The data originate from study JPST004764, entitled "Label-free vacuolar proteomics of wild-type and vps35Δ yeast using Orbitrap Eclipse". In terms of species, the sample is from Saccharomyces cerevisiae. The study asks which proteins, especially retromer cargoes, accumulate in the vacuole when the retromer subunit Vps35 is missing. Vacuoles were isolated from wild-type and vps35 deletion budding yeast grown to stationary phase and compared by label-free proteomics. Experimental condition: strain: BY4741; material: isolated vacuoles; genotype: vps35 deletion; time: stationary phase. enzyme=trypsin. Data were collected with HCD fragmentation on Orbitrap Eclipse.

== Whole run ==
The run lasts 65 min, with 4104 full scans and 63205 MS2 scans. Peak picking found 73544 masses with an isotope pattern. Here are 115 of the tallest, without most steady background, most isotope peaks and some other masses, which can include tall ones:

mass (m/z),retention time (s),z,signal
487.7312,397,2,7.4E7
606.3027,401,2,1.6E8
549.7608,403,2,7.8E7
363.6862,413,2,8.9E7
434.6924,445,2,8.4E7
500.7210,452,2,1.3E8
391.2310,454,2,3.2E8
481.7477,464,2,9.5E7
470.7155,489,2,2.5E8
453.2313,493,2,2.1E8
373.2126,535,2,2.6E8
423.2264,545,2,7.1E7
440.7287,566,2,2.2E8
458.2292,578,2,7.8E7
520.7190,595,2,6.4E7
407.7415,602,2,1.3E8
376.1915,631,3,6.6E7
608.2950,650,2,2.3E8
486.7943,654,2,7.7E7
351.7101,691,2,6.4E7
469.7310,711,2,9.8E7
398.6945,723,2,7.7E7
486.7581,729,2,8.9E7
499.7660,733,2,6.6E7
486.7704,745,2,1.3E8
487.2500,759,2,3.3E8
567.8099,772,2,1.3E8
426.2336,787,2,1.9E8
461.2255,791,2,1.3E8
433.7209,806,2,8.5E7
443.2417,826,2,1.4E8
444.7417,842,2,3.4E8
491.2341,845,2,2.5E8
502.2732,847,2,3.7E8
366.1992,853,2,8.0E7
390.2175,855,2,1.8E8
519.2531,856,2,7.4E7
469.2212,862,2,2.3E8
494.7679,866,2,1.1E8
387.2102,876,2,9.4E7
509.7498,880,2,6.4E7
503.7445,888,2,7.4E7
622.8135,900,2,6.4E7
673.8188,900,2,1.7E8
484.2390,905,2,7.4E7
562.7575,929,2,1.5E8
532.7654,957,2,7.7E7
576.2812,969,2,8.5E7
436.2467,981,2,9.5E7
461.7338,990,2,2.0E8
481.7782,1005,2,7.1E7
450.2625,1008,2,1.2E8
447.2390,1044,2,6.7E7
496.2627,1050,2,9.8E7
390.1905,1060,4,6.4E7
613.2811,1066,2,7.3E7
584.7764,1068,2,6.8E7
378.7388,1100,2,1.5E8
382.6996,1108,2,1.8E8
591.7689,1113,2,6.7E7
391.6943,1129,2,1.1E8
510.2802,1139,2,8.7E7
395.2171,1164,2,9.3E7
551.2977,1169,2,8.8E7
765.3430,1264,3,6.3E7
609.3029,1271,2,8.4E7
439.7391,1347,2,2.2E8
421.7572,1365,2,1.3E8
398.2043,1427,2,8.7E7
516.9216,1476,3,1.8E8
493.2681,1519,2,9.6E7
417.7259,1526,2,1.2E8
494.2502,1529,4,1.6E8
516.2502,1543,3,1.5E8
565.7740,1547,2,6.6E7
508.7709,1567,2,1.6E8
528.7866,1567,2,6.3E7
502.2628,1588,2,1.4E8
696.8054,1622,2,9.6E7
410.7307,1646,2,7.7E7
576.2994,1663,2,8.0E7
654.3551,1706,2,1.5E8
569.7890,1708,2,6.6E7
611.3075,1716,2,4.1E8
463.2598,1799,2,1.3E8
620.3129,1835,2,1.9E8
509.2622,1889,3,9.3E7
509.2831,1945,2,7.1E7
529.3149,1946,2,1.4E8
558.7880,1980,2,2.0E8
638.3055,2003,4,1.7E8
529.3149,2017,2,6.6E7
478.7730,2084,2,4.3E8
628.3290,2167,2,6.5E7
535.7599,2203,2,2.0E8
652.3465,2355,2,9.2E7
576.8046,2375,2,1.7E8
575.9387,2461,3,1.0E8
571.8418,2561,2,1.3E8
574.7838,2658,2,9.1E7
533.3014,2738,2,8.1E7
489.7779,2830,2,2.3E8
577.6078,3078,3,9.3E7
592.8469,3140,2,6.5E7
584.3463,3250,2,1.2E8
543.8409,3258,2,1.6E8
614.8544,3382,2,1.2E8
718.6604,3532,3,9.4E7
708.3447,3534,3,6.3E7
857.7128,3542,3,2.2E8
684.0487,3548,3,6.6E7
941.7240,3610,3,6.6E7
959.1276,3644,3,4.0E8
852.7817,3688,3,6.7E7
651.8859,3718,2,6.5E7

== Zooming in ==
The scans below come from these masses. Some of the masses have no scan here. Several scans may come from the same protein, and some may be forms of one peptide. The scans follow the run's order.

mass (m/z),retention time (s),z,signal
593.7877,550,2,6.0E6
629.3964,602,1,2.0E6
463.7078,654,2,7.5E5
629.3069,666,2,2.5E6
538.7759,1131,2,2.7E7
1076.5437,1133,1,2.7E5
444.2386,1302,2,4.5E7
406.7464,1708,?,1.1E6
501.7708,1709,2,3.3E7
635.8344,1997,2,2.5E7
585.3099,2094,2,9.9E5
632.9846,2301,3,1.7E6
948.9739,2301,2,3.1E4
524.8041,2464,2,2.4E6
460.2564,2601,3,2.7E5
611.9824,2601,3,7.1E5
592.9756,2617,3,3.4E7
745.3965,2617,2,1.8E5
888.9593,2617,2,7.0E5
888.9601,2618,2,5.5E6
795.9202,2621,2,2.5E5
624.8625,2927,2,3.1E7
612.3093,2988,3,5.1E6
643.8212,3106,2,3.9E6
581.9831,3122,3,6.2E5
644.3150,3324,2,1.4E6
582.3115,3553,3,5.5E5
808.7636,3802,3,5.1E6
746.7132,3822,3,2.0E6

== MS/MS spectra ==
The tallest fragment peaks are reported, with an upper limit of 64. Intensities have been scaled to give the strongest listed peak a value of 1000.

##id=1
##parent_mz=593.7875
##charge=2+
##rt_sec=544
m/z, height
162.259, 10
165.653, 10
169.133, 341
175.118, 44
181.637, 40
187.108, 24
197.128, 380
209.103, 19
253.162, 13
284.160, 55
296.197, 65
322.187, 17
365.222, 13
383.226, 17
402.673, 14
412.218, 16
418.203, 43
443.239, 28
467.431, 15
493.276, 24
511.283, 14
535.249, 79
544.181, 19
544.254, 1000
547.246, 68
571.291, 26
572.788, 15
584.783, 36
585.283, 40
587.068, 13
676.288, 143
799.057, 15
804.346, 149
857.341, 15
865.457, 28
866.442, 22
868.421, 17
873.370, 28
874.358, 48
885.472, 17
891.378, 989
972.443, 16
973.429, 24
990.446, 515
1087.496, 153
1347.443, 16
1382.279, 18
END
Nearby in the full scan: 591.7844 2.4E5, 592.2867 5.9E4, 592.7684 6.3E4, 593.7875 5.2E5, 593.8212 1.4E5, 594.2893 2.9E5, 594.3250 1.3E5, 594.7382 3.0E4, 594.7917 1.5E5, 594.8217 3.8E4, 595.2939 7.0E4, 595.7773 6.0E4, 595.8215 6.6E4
Assignments: a2 at 169.133 | y1 at 175.118 | VS internal at 187.108 | b2 at 197.128 | PVS internal at 284.160 | b3 at 296.197 | b4 at 383.226 | y6(2+) at 402.673 | PVSQ internal at 412.218 | y3 at 418.203 | b5-18 at 493.276 | b5 at 511.283 | y9-18(2+) at 535.249 | y9(2+) at 544.254 | y4 at 547.246 | precursor-18(2+) at 584.783 | precursor-18(2+) iso1 at 585.283 | y5 at 676.288 | y6 at 804.346 | y7-18 at 873.370 | y7-17 at 874.358 | y7 at 891.378 | y8-18 at 972.443 | y8 at 990.446 | y9 at 1087.496
Peptide matches:
- VPVSQEENER | 0.99

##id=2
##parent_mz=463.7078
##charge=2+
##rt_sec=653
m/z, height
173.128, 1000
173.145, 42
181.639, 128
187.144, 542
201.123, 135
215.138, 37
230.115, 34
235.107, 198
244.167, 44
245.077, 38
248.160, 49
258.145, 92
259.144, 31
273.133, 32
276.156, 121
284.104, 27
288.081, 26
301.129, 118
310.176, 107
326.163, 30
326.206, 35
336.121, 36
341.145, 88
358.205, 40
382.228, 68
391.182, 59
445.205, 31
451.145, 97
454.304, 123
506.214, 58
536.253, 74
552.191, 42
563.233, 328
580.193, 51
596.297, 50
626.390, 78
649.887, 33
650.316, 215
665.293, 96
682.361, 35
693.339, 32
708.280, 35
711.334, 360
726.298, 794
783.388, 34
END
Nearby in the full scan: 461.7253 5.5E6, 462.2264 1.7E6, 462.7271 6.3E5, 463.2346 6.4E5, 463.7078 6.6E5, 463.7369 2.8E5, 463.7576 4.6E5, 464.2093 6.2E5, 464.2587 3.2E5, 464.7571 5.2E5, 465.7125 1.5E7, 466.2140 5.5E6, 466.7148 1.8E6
Assignments: a2 at 173.128 | b2 at 201.123 | DE internal at 245.077 | y2-18 at 258.145 | y2 at 276.156 | GDD internal at 288.081 | YGD internal at 336.121 | y3 at 391.182 | YGDD internal at 451.145 | y4 at 506.214 | y5 at 563.233 | y6-18 at 708.280 | y6 at 726.298
Peptide matches:
- SLYGDDEK | 0.99

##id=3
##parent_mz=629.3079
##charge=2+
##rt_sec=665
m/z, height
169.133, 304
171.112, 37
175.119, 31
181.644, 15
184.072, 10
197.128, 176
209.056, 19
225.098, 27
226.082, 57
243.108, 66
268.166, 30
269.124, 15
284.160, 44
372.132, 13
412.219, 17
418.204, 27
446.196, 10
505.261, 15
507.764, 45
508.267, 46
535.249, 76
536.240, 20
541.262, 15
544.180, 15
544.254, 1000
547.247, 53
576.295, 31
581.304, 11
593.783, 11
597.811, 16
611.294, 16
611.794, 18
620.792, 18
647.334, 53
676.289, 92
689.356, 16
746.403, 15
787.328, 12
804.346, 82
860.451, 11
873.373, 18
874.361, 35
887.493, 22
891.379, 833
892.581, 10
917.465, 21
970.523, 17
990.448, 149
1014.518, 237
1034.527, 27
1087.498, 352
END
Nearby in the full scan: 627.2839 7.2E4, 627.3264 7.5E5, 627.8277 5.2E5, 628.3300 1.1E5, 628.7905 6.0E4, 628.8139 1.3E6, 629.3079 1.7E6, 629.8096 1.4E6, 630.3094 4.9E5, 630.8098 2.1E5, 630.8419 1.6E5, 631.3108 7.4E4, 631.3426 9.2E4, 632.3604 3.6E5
Compared with scan 1, the neutral mass is about 71.04 Da heavier. Recurring here: that scan's y3, y4, y5, y6, y7, y8, y9 and y9(2+). Moved by the same mass: scan 1's b2 to 268.166 (b3 here).
Assignments: VP-28 internal at 169.133 | b2 at 171.112 | y1 at 175.119 | VP internal at 197.128 | b3 at 268.166 | PVS internal at 284.160 | PVSQ internal at 412.219 | y3 at 418.204 | y7(2+) at 446.196 | y9-18(2+) at 535.249 | PVSQE internal at 541.262 | y9(2+) at 544.254 | y4 at 547.247 | y10(2+) at 593.783 | precursor-17(2+) at 620.792 | y5 at 676.289 | y6-17 at 787.328 | y6 at 804.346 | y7-18 at 873.373 | y7-17 at 874.361 | y7 at 891.379 | y8 at 990.448 | y9 at 1087.498
Peptide matches:
- AVPVSQEENER | 0.99

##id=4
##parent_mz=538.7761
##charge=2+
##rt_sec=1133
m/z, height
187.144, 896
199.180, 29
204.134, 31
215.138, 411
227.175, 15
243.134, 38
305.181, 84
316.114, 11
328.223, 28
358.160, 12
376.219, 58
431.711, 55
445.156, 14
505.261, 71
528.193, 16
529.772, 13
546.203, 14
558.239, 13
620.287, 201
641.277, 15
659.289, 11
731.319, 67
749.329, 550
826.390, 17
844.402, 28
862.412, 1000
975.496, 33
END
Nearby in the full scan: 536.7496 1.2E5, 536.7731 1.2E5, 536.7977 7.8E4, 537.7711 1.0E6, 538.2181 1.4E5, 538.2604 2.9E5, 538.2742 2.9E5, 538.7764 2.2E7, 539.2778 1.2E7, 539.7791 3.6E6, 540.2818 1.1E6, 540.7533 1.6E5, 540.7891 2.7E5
Assignments: a2 at 187.144 | LI-28 internal at 199.180 | y2 at 204.134 | b2 at 215.138 | LI internal at 227.175 | IE internal at 243.134 | y3 at 305.181 | DEA internal at 316.114 | b3 at 328.223 | IED internal at 358.160 | y4 at 376.219 | y8(2+) at 431.711 | EDEA internal at 445.156 | y5 at 505.261 | precursor-18(2+) at 529.772 | y6 at 620.287 | y7-18 at 731.319 | y7 at 749.329 | y8-18 at 844.402 | y8 at 862.412 | y9 at 975.496
Peptide matches:
- TLIEDEATGK | 0.99

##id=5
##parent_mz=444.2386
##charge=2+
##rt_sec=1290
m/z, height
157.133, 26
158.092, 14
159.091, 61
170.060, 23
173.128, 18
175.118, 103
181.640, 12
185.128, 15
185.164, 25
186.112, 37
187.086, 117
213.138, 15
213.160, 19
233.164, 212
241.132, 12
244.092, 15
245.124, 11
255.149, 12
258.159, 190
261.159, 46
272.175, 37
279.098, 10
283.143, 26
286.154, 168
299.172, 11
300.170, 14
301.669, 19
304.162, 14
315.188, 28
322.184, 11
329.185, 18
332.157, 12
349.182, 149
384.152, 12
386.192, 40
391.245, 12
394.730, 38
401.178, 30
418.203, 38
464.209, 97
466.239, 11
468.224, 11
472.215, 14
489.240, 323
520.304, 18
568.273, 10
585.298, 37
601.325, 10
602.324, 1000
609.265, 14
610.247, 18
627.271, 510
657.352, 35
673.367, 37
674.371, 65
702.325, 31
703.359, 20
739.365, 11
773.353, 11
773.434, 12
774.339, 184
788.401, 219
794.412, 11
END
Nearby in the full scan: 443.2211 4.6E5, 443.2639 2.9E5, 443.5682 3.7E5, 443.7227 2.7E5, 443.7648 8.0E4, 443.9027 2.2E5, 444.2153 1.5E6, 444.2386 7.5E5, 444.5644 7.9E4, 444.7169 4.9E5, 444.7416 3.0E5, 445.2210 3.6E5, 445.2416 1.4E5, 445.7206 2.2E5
Assignments: LA-28 internal at 157.133 | y1-17 at 158.092 | W immonium at 159.091 | y1 at 175.118 | LA internal at 185.128 | NE internal at 244.092 | y4(2+) at 245.124 | a2 at 258.159 | WL-28 internal at 272.175 | b2 at 286.154 | LAN internal at 299.172 | WL internal at 300.170 | y5(2+) at 301.669 | y2 at 304.162 | y6-17(2+) at 386.192 | y3-17 at 401.178 | y3 at 418.203 | y4-17 at 472.215 | y4 at 489.240 | y5-17 at 585.298 | y5 at 602.324 | y6 at 788.401
Peptide matches:
- VWLANER | 0.99

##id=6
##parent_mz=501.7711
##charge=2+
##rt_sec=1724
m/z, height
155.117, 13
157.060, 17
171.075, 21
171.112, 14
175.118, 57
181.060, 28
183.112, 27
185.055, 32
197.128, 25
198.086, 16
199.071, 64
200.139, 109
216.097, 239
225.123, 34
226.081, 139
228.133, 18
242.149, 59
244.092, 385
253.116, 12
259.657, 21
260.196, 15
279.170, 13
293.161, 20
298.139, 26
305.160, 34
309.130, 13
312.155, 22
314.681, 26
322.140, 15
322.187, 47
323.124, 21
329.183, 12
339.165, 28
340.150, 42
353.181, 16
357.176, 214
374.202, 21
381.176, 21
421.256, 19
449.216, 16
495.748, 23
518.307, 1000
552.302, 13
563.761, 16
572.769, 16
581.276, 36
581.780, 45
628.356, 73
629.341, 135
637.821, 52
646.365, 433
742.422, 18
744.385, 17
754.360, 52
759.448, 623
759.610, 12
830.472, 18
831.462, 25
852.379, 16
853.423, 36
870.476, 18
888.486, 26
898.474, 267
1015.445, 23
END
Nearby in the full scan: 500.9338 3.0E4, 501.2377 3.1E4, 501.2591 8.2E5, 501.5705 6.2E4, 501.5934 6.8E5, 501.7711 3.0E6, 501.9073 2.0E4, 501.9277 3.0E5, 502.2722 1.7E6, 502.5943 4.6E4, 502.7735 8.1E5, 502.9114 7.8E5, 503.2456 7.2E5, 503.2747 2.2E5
Assignments: y1 at 175.118 | PV internal at 197.128 | a2 at 216.097 | b2-18 at 226.081 | LQ internal at 242.149 | b2 at 244.092 | y4(2+) at 259.657 | y2-17 at 305.160 | y2 at 322.187 | a3 at 329.183 | b3-18 at 339.165 | b3-17 at 340.150 | b3 at 357.176 | y3 at 421.256 | y4 at 518.307 | y5-17 at 629.341 | y5 at 646.365 | y6-17 at 742.422 | y6 at 759.448 | y7-18 at 870.476 | y7 at 888.486
Peptide matches:
- NELQPVFR | 0.99

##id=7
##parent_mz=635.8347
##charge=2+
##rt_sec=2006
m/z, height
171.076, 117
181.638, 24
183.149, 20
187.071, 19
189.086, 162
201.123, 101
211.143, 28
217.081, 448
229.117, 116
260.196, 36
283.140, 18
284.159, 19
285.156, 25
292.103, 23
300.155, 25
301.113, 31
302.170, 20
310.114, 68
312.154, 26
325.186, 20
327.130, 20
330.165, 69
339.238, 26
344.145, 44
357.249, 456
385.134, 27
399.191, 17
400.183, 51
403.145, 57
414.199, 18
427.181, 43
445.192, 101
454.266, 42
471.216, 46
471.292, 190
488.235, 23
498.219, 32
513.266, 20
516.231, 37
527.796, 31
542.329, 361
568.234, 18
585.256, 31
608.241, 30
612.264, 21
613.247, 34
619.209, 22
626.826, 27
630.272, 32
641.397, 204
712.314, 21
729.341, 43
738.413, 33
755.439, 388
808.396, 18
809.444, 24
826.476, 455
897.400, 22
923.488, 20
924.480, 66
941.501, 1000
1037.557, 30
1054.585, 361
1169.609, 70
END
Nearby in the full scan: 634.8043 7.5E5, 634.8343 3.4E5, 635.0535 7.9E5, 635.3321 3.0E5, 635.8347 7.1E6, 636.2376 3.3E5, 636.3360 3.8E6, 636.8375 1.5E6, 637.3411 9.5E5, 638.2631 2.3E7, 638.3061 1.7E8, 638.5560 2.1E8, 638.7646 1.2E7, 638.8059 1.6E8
Assignments: PL-28 internal at 183.149 | DA internal at 187.071 | a2 at 189.086 | DI-28 internal at 201.123 | PL internal at 211.143 | b2 at 217.081 | DI internal at 229.117 | y2 at 260.196 | ANP internal at 283.140 | ANV internal at 285.156 | IDA internal at 300.155 | DAN internal at 301.113 | a3 at 302.170 | b3-18 at 312.154 | NPL internal at 325.186 | b3 at 330.165 | y3-18 at 339.238 | DID internal at 344.145 | y3 at 357.249 | DANV internal at 400.183 | IDAN internal at 414.199 | b4-18 at 427.181 | b4 at 445.192 | y4-17 at 454.266 | y4 at 471.292 | a5 at 488.235 | b5-18 at 498.219 | b5 at 516.231 | y10(2+) at 527.796 | y5 at 542.329 | b6-18 at 612.264 | b6-17 at 613.247 | precursor-18(2+) at 626.826 | b6 at 630.272 | y6 at 641.397 | b7-17 at 712.314 | b7 at 729.341 | y7-17 at 738.413 | y7 at 755.439 | y8-17 at 809.444 | y8 at 826.476 | b9-17 at 897.400 | y9-18 at 923.488 | y9-17 at 924.480 | y9 at 941.501 | y10-17 at 1037.557 | y10 at 1054.585 | y11 at 1169.609
Peptide matches:
- TDIDANVANPLK | 0.99

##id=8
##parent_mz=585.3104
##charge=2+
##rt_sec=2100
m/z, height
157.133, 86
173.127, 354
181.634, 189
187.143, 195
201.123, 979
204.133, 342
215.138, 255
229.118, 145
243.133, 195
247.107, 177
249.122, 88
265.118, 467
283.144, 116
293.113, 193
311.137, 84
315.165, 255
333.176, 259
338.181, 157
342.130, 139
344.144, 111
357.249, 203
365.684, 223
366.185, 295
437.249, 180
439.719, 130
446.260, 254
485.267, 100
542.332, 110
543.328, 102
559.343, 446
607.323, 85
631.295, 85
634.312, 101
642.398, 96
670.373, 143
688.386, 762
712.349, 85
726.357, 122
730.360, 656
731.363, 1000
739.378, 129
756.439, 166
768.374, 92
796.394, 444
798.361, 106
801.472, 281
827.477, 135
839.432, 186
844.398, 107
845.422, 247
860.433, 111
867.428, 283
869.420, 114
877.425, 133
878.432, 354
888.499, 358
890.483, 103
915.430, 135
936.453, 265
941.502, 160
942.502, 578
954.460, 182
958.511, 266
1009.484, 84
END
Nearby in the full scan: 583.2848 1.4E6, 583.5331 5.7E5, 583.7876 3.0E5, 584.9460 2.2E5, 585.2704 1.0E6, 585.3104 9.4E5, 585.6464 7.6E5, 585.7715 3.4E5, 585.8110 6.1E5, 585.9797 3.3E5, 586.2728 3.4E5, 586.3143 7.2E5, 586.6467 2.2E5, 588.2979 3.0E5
Assignments: a2 at 201.123 | b2 at 229.118 | b3 at 344.144 | y3 at 357.249 | y5 at 542.332 | y9 at 941.502
Peptide matches:
- DIDANVANPLK | 0.25

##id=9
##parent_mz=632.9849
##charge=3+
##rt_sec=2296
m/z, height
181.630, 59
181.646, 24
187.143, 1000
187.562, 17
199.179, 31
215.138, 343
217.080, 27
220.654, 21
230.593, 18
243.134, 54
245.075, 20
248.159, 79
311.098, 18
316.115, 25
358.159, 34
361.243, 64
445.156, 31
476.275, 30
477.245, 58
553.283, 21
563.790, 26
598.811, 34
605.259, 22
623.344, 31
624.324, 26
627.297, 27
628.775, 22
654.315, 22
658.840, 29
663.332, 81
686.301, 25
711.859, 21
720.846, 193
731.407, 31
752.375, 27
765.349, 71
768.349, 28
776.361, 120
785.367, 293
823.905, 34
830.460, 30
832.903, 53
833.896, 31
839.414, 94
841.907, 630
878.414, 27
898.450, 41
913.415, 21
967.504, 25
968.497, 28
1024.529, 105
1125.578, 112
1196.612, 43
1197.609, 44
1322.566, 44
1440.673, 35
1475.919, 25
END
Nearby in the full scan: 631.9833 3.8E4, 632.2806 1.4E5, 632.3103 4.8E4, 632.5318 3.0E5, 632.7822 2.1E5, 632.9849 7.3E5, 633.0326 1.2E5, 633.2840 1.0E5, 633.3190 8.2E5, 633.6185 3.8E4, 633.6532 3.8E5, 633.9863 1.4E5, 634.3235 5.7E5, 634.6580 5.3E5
Compared with scan 4, the neutral mass is about 820.40 Da heavier. Shared peaks include that scan's b2. Shifted by that mass, divided by the ion's charge: scan 4's y2 to 1024.529 (y9 here), y3 to 1125.578 (y10 here), y4 to 1196.612 (y11 here), y6 to 1440.673 (y13 here), y8(2+) to 841.907 (y15(2+) here).
Assignments: a2 at 187.143 | b2 at 215.138 | SE internal at 217.080 | IE internal at 243.134 | ED internal at 245.075 | y2 at 248.159 | DEA internal at 316.115 | IED internal at 358.159 | y3 at 361.243 | EDEA internal at 445.156 | y4 at 476.275 | y11(2+) at 598.811 | y5 at 623.344 | y12(2+) at 663.332 | y13(2+) at 720.846 | y6 at 752.375 | y14-18(2+) at 776.361 | y14(2+) at 785.367 | y15-18(2+) at 832.903 | y7 at 839.414 | y15(2+) at 841.907 | y16(2+) at 898.450 | y8 at 967.504 | y9 at 1024.529 | y10 at 1125.578 | y11 at 1196.612 | y11 iso1 at 1197.609 | y13 at 1440.673
Peptide matches:
- TLIEDEATGKSEFDLTK | 0.99

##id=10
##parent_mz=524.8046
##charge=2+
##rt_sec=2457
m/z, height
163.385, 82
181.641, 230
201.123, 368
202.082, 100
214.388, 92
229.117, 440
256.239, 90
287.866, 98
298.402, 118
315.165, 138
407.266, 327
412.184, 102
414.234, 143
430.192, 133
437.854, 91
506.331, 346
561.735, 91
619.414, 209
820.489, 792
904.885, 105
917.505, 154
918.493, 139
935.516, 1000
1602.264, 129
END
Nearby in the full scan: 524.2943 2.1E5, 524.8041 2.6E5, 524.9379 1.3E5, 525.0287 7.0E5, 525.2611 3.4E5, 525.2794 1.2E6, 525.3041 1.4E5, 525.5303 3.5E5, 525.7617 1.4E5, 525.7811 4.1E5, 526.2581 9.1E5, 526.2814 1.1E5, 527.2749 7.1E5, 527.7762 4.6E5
Assignments: a2 at 201.123 | SN internal at 202.082 | b2 at 229.117 | SNI internal at 315.165 | y3 at 407.266 | b4-18 at 412.184 | SNIV internal at 414.234 | b4 at 430.192 | y4 at 506.331 | y5 at 619.414 | y7 at 820.489 | y8-18 at 917.505 | y8-17 at 918.493 | y8 at 935.516
Peptide matches:
- IDSNIVFIK | 0.99

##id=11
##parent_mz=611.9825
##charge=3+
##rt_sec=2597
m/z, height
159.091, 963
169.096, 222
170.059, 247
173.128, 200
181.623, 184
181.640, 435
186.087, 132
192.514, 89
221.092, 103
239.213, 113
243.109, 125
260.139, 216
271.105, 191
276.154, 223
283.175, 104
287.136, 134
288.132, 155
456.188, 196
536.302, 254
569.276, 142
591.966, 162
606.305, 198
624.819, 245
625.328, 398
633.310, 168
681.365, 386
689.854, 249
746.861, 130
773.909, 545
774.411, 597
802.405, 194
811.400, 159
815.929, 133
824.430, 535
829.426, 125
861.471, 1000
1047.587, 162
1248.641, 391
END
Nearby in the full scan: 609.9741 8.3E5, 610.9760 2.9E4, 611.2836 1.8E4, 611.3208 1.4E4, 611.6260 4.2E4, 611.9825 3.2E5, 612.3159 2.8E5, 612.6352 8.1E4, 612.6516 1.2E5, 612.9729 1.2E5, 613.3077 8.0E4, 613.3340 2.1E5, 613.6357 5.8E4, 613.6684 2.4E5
Assignments: W immonium at 159.091 | GQ internal at 186.087 | a2 at 260.139 | y2 at 276.154 | K(cam)P internal at 283.175 | TGQ internal at 287.136 | b2 at 288.132 | b4-17 at 456.188 | y4 at 536.302 | b5-17 at 569.276 | precursor-17(3+) at 606.305 | y10(2+) at 624.819 | y11(2+) at 681.365 | y13(2+) at 773.909 | y13(2+) iso1 at 774.411 | y14-17(2+) at 815.929 | y14(2+) at 824.430 | y7 at 861.471 | y10 at 1248.641
Peptide matches:
- WTGQLSDK(cam)PDIFLEK | 0.70

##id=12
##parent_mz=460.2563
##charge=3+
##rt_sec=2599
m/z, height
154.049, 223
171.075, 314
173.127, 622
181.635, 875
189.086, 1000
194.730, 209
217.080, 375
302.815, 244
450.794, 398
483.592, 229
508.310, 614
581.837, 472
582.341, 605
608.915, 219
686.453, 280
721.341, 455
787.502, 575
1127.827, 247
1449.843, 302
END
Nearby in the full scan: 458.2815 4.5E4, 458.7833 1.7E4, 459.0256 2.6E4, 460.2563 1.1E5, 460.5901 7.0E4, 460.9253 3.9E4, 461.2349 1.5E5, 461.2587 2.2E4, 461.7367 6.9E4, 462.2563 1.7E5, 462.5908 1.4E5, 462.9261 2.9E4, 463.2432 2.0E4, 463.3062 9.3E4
Assignments: a2 at 189.086 | b2 at 217.080 | y7(2+) at 450.794 | y8(2+) at 508.310 | y9(2+) at 581.837 | y9(2+) iso1 at 582.341 | y5 at 686.453 | y6 at 787.502
Peptide matches:
- SEFDLTK(cam)LQLK | 0.65
- SEFDLTKLQLK(cam) | 0.05
The peaks do not settle the modification site.

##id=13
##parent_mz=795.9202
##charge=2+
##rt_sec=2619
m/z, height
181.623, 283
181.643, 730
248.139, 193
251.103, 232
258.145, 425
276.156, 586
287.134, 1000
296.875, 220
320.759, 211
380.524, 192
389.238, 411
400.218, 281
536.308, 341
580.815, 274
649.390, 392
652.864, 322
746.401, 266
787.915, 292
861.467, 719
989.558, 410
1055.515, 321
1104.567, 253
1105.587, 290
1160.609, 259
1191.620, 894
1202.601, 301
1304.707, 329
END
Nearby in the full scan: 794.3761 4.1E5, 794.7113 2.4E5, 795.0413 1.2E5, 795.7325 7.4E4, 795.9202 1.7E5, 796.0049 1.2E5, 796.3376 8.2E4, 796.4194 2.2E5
Assignments: y2-18 at 258.145 | y2 at 276.156 | b3 at 287.134 | y3 at 389.238 | b4 at 400.218 | y4 at 536.308 | y5 at 649.390 | y11(2+) at 652.864 | y6-18 at 746.401 | y7 at 861.467 | y8 at 989.558 | y10 at 1191.620 | b11 at 1202.601 | y11 at 1304.707
Peptide matches:
- TGQLSDKPDIFLEK | 0.99

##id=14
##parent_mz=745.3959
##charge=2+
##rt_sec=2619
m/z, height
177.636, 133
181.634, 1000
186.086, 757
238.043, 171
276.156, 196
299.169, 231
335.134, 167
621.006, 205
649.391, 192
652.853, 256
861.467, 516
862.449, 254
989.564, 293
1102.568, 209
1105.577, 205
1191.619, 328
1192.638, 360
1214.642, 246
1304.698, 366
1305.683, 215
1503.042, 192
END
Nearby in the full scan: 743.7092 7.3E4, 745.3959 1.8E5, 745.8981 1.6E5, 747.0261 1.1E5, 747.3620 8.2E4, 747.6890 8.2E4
Compared with scan 13, the neutral mass is about 101.05 Da lighter. The peaks in common include that scan's y2, y5, y7, y8, y10, y11 and y11(2+). Moved by the same mass: scan 13's b3 to 186.086 (b2 here), b4 to 299.169 (b3 here).
Assignments: b2 at 186.086 | y2 at 276.156 | b3 at 299.169 | y5 at 649.391 | y11(2+) at 652.853 | y7 at 861.467 | y8 at 989.564 | y10 at 1191.619 | b11 at 1214.642 | y11 at 1304.698
Peptide matches:
- GQLSDKPDIFLEK | 0.99

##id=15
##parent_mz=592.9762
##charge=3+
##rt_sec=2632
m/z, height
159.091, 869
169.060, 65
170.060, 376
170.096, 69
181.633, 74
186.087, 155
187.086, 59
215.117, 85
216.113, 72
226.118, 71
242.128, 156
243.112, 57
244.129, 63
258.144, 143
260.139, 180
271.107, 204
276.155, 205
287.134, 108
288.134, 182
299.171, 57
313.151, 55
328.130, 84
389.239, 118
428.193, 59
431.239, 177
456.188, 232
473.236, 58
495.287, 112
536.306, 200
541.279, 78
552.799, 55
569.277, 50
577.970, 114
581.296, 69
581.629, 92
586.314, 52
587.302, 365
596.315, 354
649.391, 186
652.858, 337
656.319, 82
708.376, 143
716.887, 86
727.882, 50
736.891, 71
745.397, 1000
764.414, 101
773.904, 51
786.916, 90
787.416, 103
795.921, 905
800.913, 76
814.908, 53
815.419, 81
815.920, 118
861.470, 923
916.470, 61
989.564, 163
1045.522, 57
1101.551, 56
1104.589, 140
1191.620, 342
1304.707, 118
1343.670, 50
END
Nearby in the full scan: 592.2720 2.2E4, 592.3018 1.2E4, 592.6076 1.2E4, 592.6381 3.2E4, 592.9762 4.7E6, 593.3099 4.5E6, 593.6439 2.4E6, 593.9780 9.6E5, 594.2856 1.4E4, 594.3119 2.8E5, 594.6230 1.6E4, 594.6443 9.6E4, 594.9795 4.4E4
Against scan 13, the neutral mass is about 186.08 Da heavier. Recurring here: that scan's y3, y4, y5, y7, y8, y10, y11 and y11(2+).
Assignments: W immonium at 159.091 | GQ internal at 186.087 | DK internal at 244.129 | y2-18 at 258.144 | a2 at 260.139 | y2 at 276.155 | TGQ internal at 287.134 | b2 at 288.134 | GQL internal at 299.171 | y3 at 389.239 | y7(2+) at 431.239 | b4-17 at 456.188 | PDIF internal at 473.236 | y8(2+) at 495.287 | y4 at 536.306 | y9(2+) at 552.799 | b5-17 at 569.277 | precursor-17(3+) at 587.302 | y10(2+) at 596.315 | y5 at 649.391 | y11(2+) at 652.858 | y12-17(2+) at 708.376 | y12(2+) at 716.887 | y13-17(2+) at 736.891 | y13(2+) at 745.397 | y6 at 764.414 | y14-18(2+) at 786.916 | y14-18(2+) iso1 at 787.416 | y14(2+) at 795.921 | y7 at 861.470 | y8 at 989.564 | y9 at 1104.589 | y10 at 1191.620 | y11 at 1304.707
Peptide matches:
- WTGQLSDKPDIFLEK | 0.99

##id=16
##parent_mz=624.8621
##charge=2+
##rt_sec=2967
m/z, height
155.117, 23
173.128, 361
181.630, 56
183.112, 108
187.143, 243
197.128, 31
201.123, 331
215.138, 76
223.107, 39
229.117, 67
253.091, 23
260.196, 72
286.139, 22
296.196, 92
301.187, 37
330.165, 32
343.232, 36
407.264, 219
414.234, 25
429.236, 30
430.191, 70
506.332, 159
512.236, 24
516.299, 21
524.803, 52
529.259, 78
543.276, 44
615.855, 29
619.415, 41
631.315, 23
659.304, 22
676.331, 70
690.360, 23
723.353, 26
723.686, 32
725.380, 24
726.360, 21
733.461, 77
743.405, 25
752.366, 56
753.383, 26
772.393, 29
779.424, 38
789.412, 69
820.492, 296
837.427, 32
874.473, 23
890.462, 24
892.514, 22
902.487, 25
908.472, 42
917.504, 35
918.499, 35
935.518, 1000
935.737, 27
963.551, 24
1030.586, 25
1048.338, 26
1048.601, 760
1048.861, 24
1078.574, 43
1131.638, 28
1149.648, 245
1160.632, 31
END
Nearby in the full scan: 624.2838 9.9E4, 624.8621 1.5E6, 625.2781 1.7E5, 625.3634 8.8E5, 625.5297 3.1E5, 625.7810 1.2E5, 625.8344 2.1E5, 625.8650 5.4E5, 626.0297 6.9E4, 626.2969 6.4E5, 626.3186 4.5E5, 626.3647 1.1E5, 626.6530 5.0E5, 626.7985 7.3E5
Relative to scan 10, this peptide measures about 200.12 Da heavier. Recurring here: scan 10's y3, y4, y5, y7 and y8. Moved by the same mass: scan 10's b2 to 429.236 (b4 here).
Assignments: a2 at 173.128 | b2-18 at 183.112 | TI-28 internal at 187.143 | TI-18 internal at 197.128 | b2 at 201.123 | TI internal at 215.138 | ID internal at 229.117 | y2 at 260.196 | b3-18 at 296.196 | TID internal at 330.165 | y3 at 407.264 | SNIV internal at 414.234 | b4 at 429.236 | IDSN internal at 430.191 | y4 at 506.332 | y9(2+) at 524.803 | precursor-18(2+) at 615.855 | y5 at 619.415 | b7-18 at 725.380 | b7-17 at 726.360 | y6 at 733.461 | y7 at 820.492 | y8-18 at 917.504 | y8-17 at 918.499 | y8 at 935.518 | y9-18 at 1030.586 | y9 at 1048.601 | y10-18 at 1131.638 | y10 at 1149.648
Peptide matches:
- VTIDSNIVFIK | 0.99

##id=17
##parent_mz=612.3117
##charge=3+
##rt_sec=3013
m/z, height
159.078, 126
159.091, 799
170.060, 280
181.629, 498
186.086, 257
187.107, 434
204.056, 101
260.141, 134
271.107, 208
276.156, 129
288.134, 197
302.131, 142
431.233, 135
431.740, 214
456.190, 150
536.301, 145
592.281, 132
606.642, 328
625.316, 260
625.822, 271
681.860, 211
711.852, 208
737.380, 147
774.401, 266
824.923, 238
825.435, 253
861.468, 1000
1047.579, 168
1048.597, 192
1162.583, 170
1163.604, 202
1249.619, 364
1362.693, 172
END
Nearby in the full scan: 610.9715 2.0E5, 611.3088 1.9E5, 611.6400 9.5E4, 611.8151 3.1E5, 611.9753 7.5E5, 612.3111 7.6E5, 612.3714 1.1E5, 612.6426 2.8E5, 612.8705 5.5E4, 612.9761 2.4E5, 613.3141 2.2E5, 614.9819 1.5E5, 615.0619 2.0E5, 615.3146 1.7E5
Compared with scan 15, the neutral mass is about 58.01 Da heavier. The peaks in common include scan 15's b2, y2, y4, y7 and y7(2+). Moved by the same mass, divided by the ion's charge: that scan's y8 to 1047.579, y9 to 1162.583, y10 to 1249.619, y10(2+) to 625.316, y11 to 1362.693.
Assignments: W immonium at 159.091 | GQ internal at 186.086 | a2 at 260.141 | y2 at 276.156 | b2 at 288.134 | DK(cm) internal at 302.131 | y7(2+) at 431.233 | b4-17 at 456.190 | y4 at 536.301 | precursor-17(3+) at 606.642 | y10(2+) at 625.316 | y10(2+) iso1 at 625.822 | y11(2+) at 681.860 | y12-17(2+) at 737.380 | y13(2+) at 774.401 | y14(2+) at 824.923 | y7 at 861.468 | y8 at 1047.579 | y9 at 1162.583 | y10 at 1249.619 | y11 at 1362.693
Peptide matches:
- WTGQLSDK(cm)PDIFLEK | 0.75

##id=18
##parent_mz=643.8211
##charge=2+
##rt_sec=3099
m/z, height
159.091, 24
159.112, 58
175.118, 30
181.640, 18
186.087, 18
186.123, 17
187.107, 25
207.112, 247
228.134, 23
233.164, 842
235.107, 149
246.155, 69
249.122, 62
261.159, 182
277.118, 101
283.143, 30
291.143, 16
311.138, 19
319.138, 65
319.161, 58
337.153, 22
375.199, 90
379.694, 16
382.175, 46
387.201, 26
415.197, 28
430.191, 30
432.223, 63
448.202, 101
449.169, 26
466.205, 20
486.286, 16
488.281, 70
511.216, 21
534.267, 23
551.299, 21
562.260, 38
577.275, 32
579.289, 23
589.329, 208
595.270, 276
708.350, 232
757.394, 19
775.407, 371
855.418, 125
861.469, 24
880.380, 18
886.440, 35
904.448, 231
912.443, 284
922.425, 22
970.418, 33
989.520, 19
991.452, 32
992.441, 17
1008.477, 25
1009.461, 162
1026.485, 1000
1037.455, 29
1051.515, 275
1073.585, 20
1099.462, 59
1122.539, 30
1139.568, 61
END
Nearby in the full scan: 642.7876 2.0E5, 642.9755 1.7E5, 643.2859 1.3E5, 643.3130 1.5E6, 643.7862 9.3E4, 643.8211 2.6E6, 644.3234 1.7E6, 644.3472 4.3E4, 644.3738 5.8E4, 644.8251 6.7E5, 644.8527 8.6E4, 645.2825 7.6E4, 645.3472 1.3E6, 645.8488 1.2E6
Assignments: IN internal at 228.134 | a2 at 233.164 | FE-28 internal at 249.122 | b2 at 261.159 | FE internal at 277.118 | NGF internal at 319.138 | y3 at 319.161 | b3 at 375.199 | b4-17 at 415.197 | y4-18 at 430.191 | b4 at 432.223 | y4 at 448.202 | FEGD internal at 449.169 | a5 at 551.299 | b5-17 at 562.260 | b5 at 579.289 | y5 at 595.270 | y6 at 708.350 | y7 at 855.418 | y8 at 912.443 | b9-17 at 1008.477 | y9-17 at 1009.461 | y9 at 1026.485 | y10 at 1139.568
Peptide matches:
- FINGFIFEGDK | 0.99

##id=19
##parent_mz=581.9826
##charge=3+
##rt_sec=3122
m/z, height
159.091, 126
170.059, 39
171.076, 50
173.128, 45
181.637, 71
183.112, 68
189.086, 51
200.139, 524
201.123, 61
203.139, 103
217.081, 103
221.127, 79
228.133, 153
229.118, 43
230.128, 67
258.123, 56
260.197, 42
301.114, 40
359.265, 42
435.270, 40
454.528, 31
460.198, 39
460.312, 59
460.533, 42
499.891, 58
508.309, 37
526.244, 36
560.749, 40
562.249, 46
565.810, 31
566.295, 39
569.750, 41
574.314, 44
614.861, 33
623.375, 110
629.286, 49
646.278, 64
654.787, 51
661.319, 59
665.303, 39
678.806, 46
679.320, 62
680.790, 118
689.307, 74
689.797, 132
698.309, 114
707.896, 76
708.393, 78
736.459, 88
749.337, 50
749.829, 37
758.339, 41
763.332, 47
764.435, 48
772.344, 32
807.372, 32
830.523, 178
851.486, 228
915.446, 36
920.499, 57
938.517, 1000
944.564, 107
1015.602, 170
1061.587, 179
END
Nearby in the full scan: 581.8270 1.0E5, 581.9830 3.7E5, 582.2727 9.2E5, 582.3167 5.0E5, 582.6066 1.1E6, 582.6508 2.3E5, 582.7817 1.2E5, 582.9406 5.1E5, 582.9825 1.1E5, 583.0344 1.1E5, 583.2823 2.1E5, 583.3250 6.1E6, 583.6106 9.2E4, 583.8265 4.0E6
Assignments: a2 at 189.086 | b2 at 217.081 | y3 at 435.270 | y8(2+) at 508.309 | y10(2+) at 614.861 | y12(2+) at 707.896 | y12(2+) iso1 at 708.393 | y13(2+) at 764.435 | y6 at 830.523 | y7 at 944.564 | y8 at 1015.602
Peptide matches:
- TDIDANVANPLK(cam)FLR | 0.40

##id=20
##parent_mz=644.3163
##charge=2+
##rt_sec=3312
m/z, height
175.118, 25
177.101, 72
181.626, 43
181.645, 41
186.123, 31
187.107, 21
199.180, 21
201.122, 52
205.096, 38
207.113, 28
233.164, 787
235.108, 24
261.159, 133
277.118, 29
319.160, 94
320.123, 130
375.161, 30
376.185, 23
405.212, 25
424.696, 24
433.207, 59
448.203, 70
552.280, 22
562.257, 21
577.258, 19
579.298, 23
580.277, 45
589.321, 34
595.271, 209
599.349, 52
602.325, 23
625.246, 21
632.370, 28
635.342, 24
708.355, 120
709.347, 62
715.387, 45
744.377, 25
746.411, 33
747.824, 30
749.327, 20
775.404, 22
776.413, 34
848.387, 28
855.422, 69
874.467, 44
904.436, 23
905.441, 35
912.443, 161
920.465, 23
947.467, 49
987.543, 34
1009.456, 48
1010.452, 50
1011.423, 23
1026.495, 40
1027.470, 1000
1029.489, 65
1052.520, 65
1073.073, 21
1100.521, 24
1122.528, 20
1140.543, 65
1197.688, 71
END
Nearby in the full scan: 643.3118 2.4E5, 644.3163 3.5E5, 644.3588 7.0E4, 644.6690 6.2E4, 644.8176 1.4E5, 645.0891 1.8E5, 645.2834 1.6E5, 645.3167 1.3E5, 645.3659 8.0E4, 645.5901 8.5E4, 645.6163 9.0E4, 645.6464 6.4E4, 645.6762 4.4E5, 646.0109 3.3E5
Relative to scan 18, the neutral mass is about 0.99 Da heavier. Recurring here: that scan's b2, y3, y4, y5, y6, y7 and y8. Moved by the same mass: scan 18's b3 to 376.185, b4 to 433.207, b5 to 580.277, y9 to 1027.470.
Assignments: GF-28 internal at 177.101 | GF internal at 205.096 | a2 at 233.164 | b2 at 261.159 | FE internal at 277.118 | y3 at 319.160 | N(deam)GF internal at 320.123 | b3 at 376.185 | a4 at 405.212 | b4 at 433.207 | y4 at 448.203 | a5 at 552.280 | y5-18 at 577.258 | b5 at 580.277 | y5 at 595.271 | y6 at 708.355 | y7 at 855.422 | y8 at 912.443 | b9-17 at 1009.456 | y9-17 at 1010.452 | b9 at 1026.495 | y9 at 1027.470
Peptide matches:
- FIN(deam)GFIFEGDK | 0.99

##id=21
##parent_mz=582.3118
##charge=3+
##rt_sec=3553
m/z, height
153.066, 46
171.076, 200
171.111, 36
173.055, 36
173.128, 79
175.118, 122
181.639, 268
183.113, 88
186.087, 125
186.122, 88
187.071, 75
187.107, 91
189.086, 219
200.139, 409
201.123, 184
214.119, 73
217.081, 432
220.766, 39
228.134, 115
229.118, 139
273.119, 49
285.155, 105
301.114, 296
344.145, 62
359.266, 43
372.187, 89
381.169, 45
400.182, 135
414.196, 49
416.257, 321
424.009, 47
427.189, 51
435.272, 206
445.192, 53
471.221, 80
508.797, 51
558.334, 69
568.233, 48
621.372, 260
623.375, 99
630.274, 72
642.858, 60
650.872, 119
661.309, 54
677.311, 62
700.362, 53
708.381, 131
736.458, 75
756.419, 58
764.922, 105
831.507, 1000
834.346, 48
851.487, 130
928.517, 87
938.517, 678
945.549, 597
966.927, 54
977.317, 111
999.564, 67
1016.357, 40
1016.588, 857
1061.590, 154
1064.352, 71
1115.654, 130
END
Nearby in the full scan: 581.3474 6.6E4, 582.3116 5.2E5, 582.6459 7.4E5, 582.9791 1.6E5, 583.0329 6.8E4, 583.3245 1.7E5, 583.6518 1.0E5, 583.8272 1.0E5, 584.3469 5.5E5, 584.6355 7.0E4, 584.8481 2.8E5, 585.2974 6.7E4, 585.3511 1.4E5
Relative to scan 7, this peptide measures about 474.26 Da heavier. Shared peaks include that scan's b2, b4 and b6. Moved by the same mass, divided by the ion's charge: that scan's y3 to 831.507 (y6 here), y4 to 945.549 (y7 here), y5 to 1016.588 (y8 here), y6 to 1115.654 (y9 here), y10(2+) to 764.922 (y13(2+) here).
Assignments: VA internal at 171.111 | y1 at 175.118 | AN internal at 186.087 | NV-28 internal at 186.122 | DA internal at 187.071 | a2 at 189.086 | DI-28 internal at 201.123 | NV internal at 214.119 | b2 at 217.081 | DI internal at 229.118 | ANV internal at 285.155 | DAN internal at 301.114 | DID internal at 344.145 | DANV internal at 400.182 | IDAN internal at 414.196 | y6(2+) at 416.257 | y3 at 435.272 | b4 at 445.192 | y8(2+) at 508.797 | y9(2+) at 558.334 | y4 at 621.372 | b6 at 630.274 | y11(2+) at 650.872 | y12(2+) at 708.381 | y13-17(2+) at 756.419 | y13(2+) at 764.922 | y6 at 831.507 | y7-17 at 928.517 | y7 at 945.549 | y8-17 at 999.564 | y8 at 1016.588 | y9 at 1115.654
Peptide matches:
- TDIDANVANPLK(cm)FLR | 0.75

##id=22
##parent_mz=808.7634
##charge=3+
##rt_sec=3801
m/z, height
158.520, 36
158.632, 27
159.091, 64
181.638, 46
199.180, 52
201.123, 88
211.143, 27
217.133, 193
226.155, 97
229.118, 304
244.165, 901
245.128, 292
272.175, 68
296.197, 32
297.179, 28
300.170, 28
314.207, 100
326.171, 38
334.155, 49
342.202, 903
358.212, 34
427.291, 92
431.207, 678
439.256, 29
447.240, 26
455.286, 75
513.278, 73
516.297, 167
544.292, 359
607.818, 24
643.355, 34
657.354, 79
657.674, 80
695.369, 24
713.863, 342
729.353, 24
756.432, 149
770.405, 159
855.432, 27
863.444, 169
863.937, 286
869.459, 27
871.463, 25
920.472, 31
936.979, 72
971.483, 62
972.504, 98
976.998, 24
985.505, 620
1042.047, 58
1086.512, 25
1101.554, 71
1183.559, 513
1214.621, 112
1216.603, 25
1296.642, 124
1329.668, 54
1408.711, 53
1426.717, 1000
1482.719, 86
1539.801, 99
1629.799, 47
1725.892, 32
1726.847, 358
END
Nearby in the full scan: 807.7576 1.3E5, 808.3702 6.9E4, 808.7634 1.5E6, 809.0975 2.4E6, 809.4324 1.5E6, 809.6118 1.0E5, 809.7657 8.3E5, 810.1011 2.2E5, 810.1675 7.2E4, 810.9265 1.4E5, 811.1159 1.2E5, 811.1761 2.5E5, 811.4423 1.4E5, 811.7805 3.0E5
Assignments: W immonium at 159.091 | a2 at 201.123 | LP internal at 211.143 | PF-28 internal at 217.133 | y2-18 at 226.155 | b2 at 229.118 | y2 at 244.165 | PF internal at 245.128 | WL-28 internal at 272.175 | WL internal at 300.170 | a3 at 314.207 | LPD internal at 326.171 | FW internal at 334.155 | b3 at 342.202 | LPF internal at 358.212 | a4 at 427.291 | PFW internal at 431.207 | DILP internal at 439.256 | FWL internal at 447.240 | b4 at 455.286 | DIRQ internal at 513.278 | LPFW internal at 544.292 | y10(2+) at 607.818 | y5 at 643.355 | y12(2+) at 713.863 | y6 at 756.432 | y13(2+) at 770.405 | y14(2+) at 863.444 | y7 at 871.463 | y15(2+) at 936.979 | y8 at 972.504 | y16-17(2+) at 976.998 | y16(2+) at 985.505 | y17(2+) at 1042.047 | y9 at 1101.554 | y11 at 1329.668 | y12-18 at 1408.711 | y12 at 1426.717 | y13 at 1539.801 | y14 at 1725.892
Peptide matches:
- LDILPFWLPDLETDIRQDPK | 0.99

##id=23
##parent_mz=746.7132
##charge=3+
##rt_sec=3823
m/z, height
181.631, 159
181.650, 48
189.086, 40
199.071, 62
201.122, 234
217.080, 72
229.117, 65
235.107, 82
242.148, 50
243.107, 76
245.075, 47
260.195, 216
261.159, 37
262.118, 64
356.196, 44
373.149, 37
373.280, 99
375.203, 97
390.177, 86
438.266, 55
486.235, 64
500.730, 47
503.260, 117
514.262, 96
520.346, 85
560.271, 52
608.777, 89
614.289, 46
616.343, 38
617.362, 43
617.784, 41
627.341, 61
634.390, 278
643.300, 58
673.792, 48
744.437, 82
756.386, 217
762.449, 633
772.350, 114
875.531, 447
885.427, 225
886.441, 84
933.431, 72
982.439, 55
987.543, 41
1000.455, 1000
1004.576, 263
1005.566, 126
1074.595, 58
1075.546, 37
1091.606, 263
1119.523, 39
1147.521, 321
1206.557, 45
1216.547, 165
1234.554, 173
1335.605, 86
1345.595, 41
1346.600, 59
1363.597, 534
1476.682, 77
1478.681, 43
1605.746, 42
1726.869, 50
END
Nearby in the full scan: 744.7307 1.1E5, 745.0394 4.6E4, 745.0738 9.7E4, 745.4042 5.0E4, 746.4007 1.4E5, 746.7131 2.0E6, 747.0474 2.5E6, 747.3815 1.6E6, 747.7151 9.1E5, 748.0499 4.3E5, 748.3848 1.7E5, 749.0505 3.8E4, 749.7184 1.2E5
Assignments: SE-28 internal at 189.086 | SE-18 internal at 199.071 | a2 at 201.122 | SE internal at 217.080 | b2 at 229.117 | FS internal at 235.107 | IQ internal at 242.148 | QN internal at 243.107 | ED internal at 245.075 | y2 at 260.195 | FI internal at 261.159 | NF internal at 262.118 | y3 at 373.280 | NFI internal at 375.203 | QNF internal at 390.177 | y7(2+) at 438.266 | b8(2+) at 500.730 | IQNF internal at 503.260 | b4 at 514.262 | y4 at 520.346 | b10-18(2+) at 608.777 | y5-17 at 617.362 | b10(2+) at 617.784 | b5 at 627.341 | y5 at 634.390 | b11-17(2+) at 673.792 | b6 at 756.386 | y6 at 762.449 | y7 at 875.531 | b7 at 885.427 | b15(2+) at 933.431 | b8-18 at 982.439 | y8-17 at 987.543 | b8 at 1000.455 | y8 at 1004.576 | y9 at 1091.606 | a9 at 1119.523 | b9 at 1147.521 | a10 at 1206.557 | b10-18 at 1216.547 | b10 at 1234.554 | a11 at 1335.605 | b11-18 at 1345.595 | b11-18 iso1 at 1346.600 | b11 at 1363.597 | b12 at 1476.682
Peptide matches:
- DLERLEEDFSEIQNFIIK | 0.99

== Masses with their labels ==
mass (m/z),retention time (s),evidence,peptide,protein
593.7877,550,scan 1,VPVSQEENER,VTC2
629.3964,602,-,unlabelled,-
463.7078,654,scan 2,SLYGDDEK,VTC2
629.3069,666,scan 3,AVPVSQEENER,VTC2
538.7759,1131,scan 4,TLIEDEATGK,VTC2
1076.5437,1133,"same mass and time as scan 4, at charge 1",TLIEDEATGK,VTC2
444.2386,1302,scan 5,VWLANER,VTC2 (or a close relative)
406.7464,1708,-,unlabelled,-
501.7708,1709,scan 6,NELQPVFR,VTC2
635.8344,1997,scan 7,TDIDANVANPLK,VTC2
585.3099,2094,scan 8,DIDANVANPLK (only a guess),"VTC2, if the peptide is right"
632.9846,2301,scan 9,TLIEDEATGKSEFDLTK,VTC2
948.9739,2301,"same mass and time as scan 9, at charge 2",TLIEDEATGKSEFDLTK,VTC2
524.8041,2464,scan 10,IDSNIVFIK,VTC2
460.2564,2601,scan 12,SEFDLTK(cam)LQLK (uncertain),"VTC2, if the peptide is right"
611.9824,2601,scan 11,WTGQLSDK(cam)PDIFLEK (uncertain),"VTC2, if the peptide is right"
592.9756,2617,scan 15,WTGQLSDKPDIFLEK,VTC2
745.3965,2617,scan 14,GQLSDKPDIFLEK,VTC2
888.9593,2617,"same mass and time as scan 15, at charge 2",WTGQLSDKPDIFLEK,VTC2
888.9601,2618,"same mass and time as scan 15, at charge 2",WTGQLSDKPDIFLEK,VTC2
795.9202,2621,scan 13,TGQLSDKPDIFLEK,VTC2
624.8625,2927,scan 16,VTIDSNIVFIK,VTC2
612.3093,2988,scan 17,WTGQLSDK(cm)PDIFLEK (uncertain),"VTC2, if the peptide is right"
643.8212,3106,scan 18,FINGFIFEGDK,VTC2
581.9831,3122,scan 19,TDIDANVANPLK(cam)FLR (only a guess),"VTC2, if the peptide is right"
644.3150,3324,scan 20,FIN(deam)GFIFEGDK,VTC2
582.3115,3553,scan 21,TDIDANVANPLK(cm)FLR (uncertain),"VTC2, if the peptide is right"
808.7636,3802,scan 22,LDILPFWLPDLETDIRQDPK,VTC2
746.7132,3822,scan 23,DLERLEEDFSEIQNFIIK,VTC2

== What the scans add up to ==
- Scans 1, 2, 3, 4, 5, 6, 7, 9, 10, 13, 14, 15, 16, 18, 20, 22 and 23: 16 peptides of Vacuolar transporter chaperone complex subunit 2 (VTC2, P43585). These scans cover residues 308-322, 324-340, 347-357, 376-401, 419-429, 448-459, 529-556, 593-603 and 687-693 of its 828 residues. 1 of the peptides could also come from a close relative. Scans 8, 11, 12, 17, 19 and 21 may belong here too.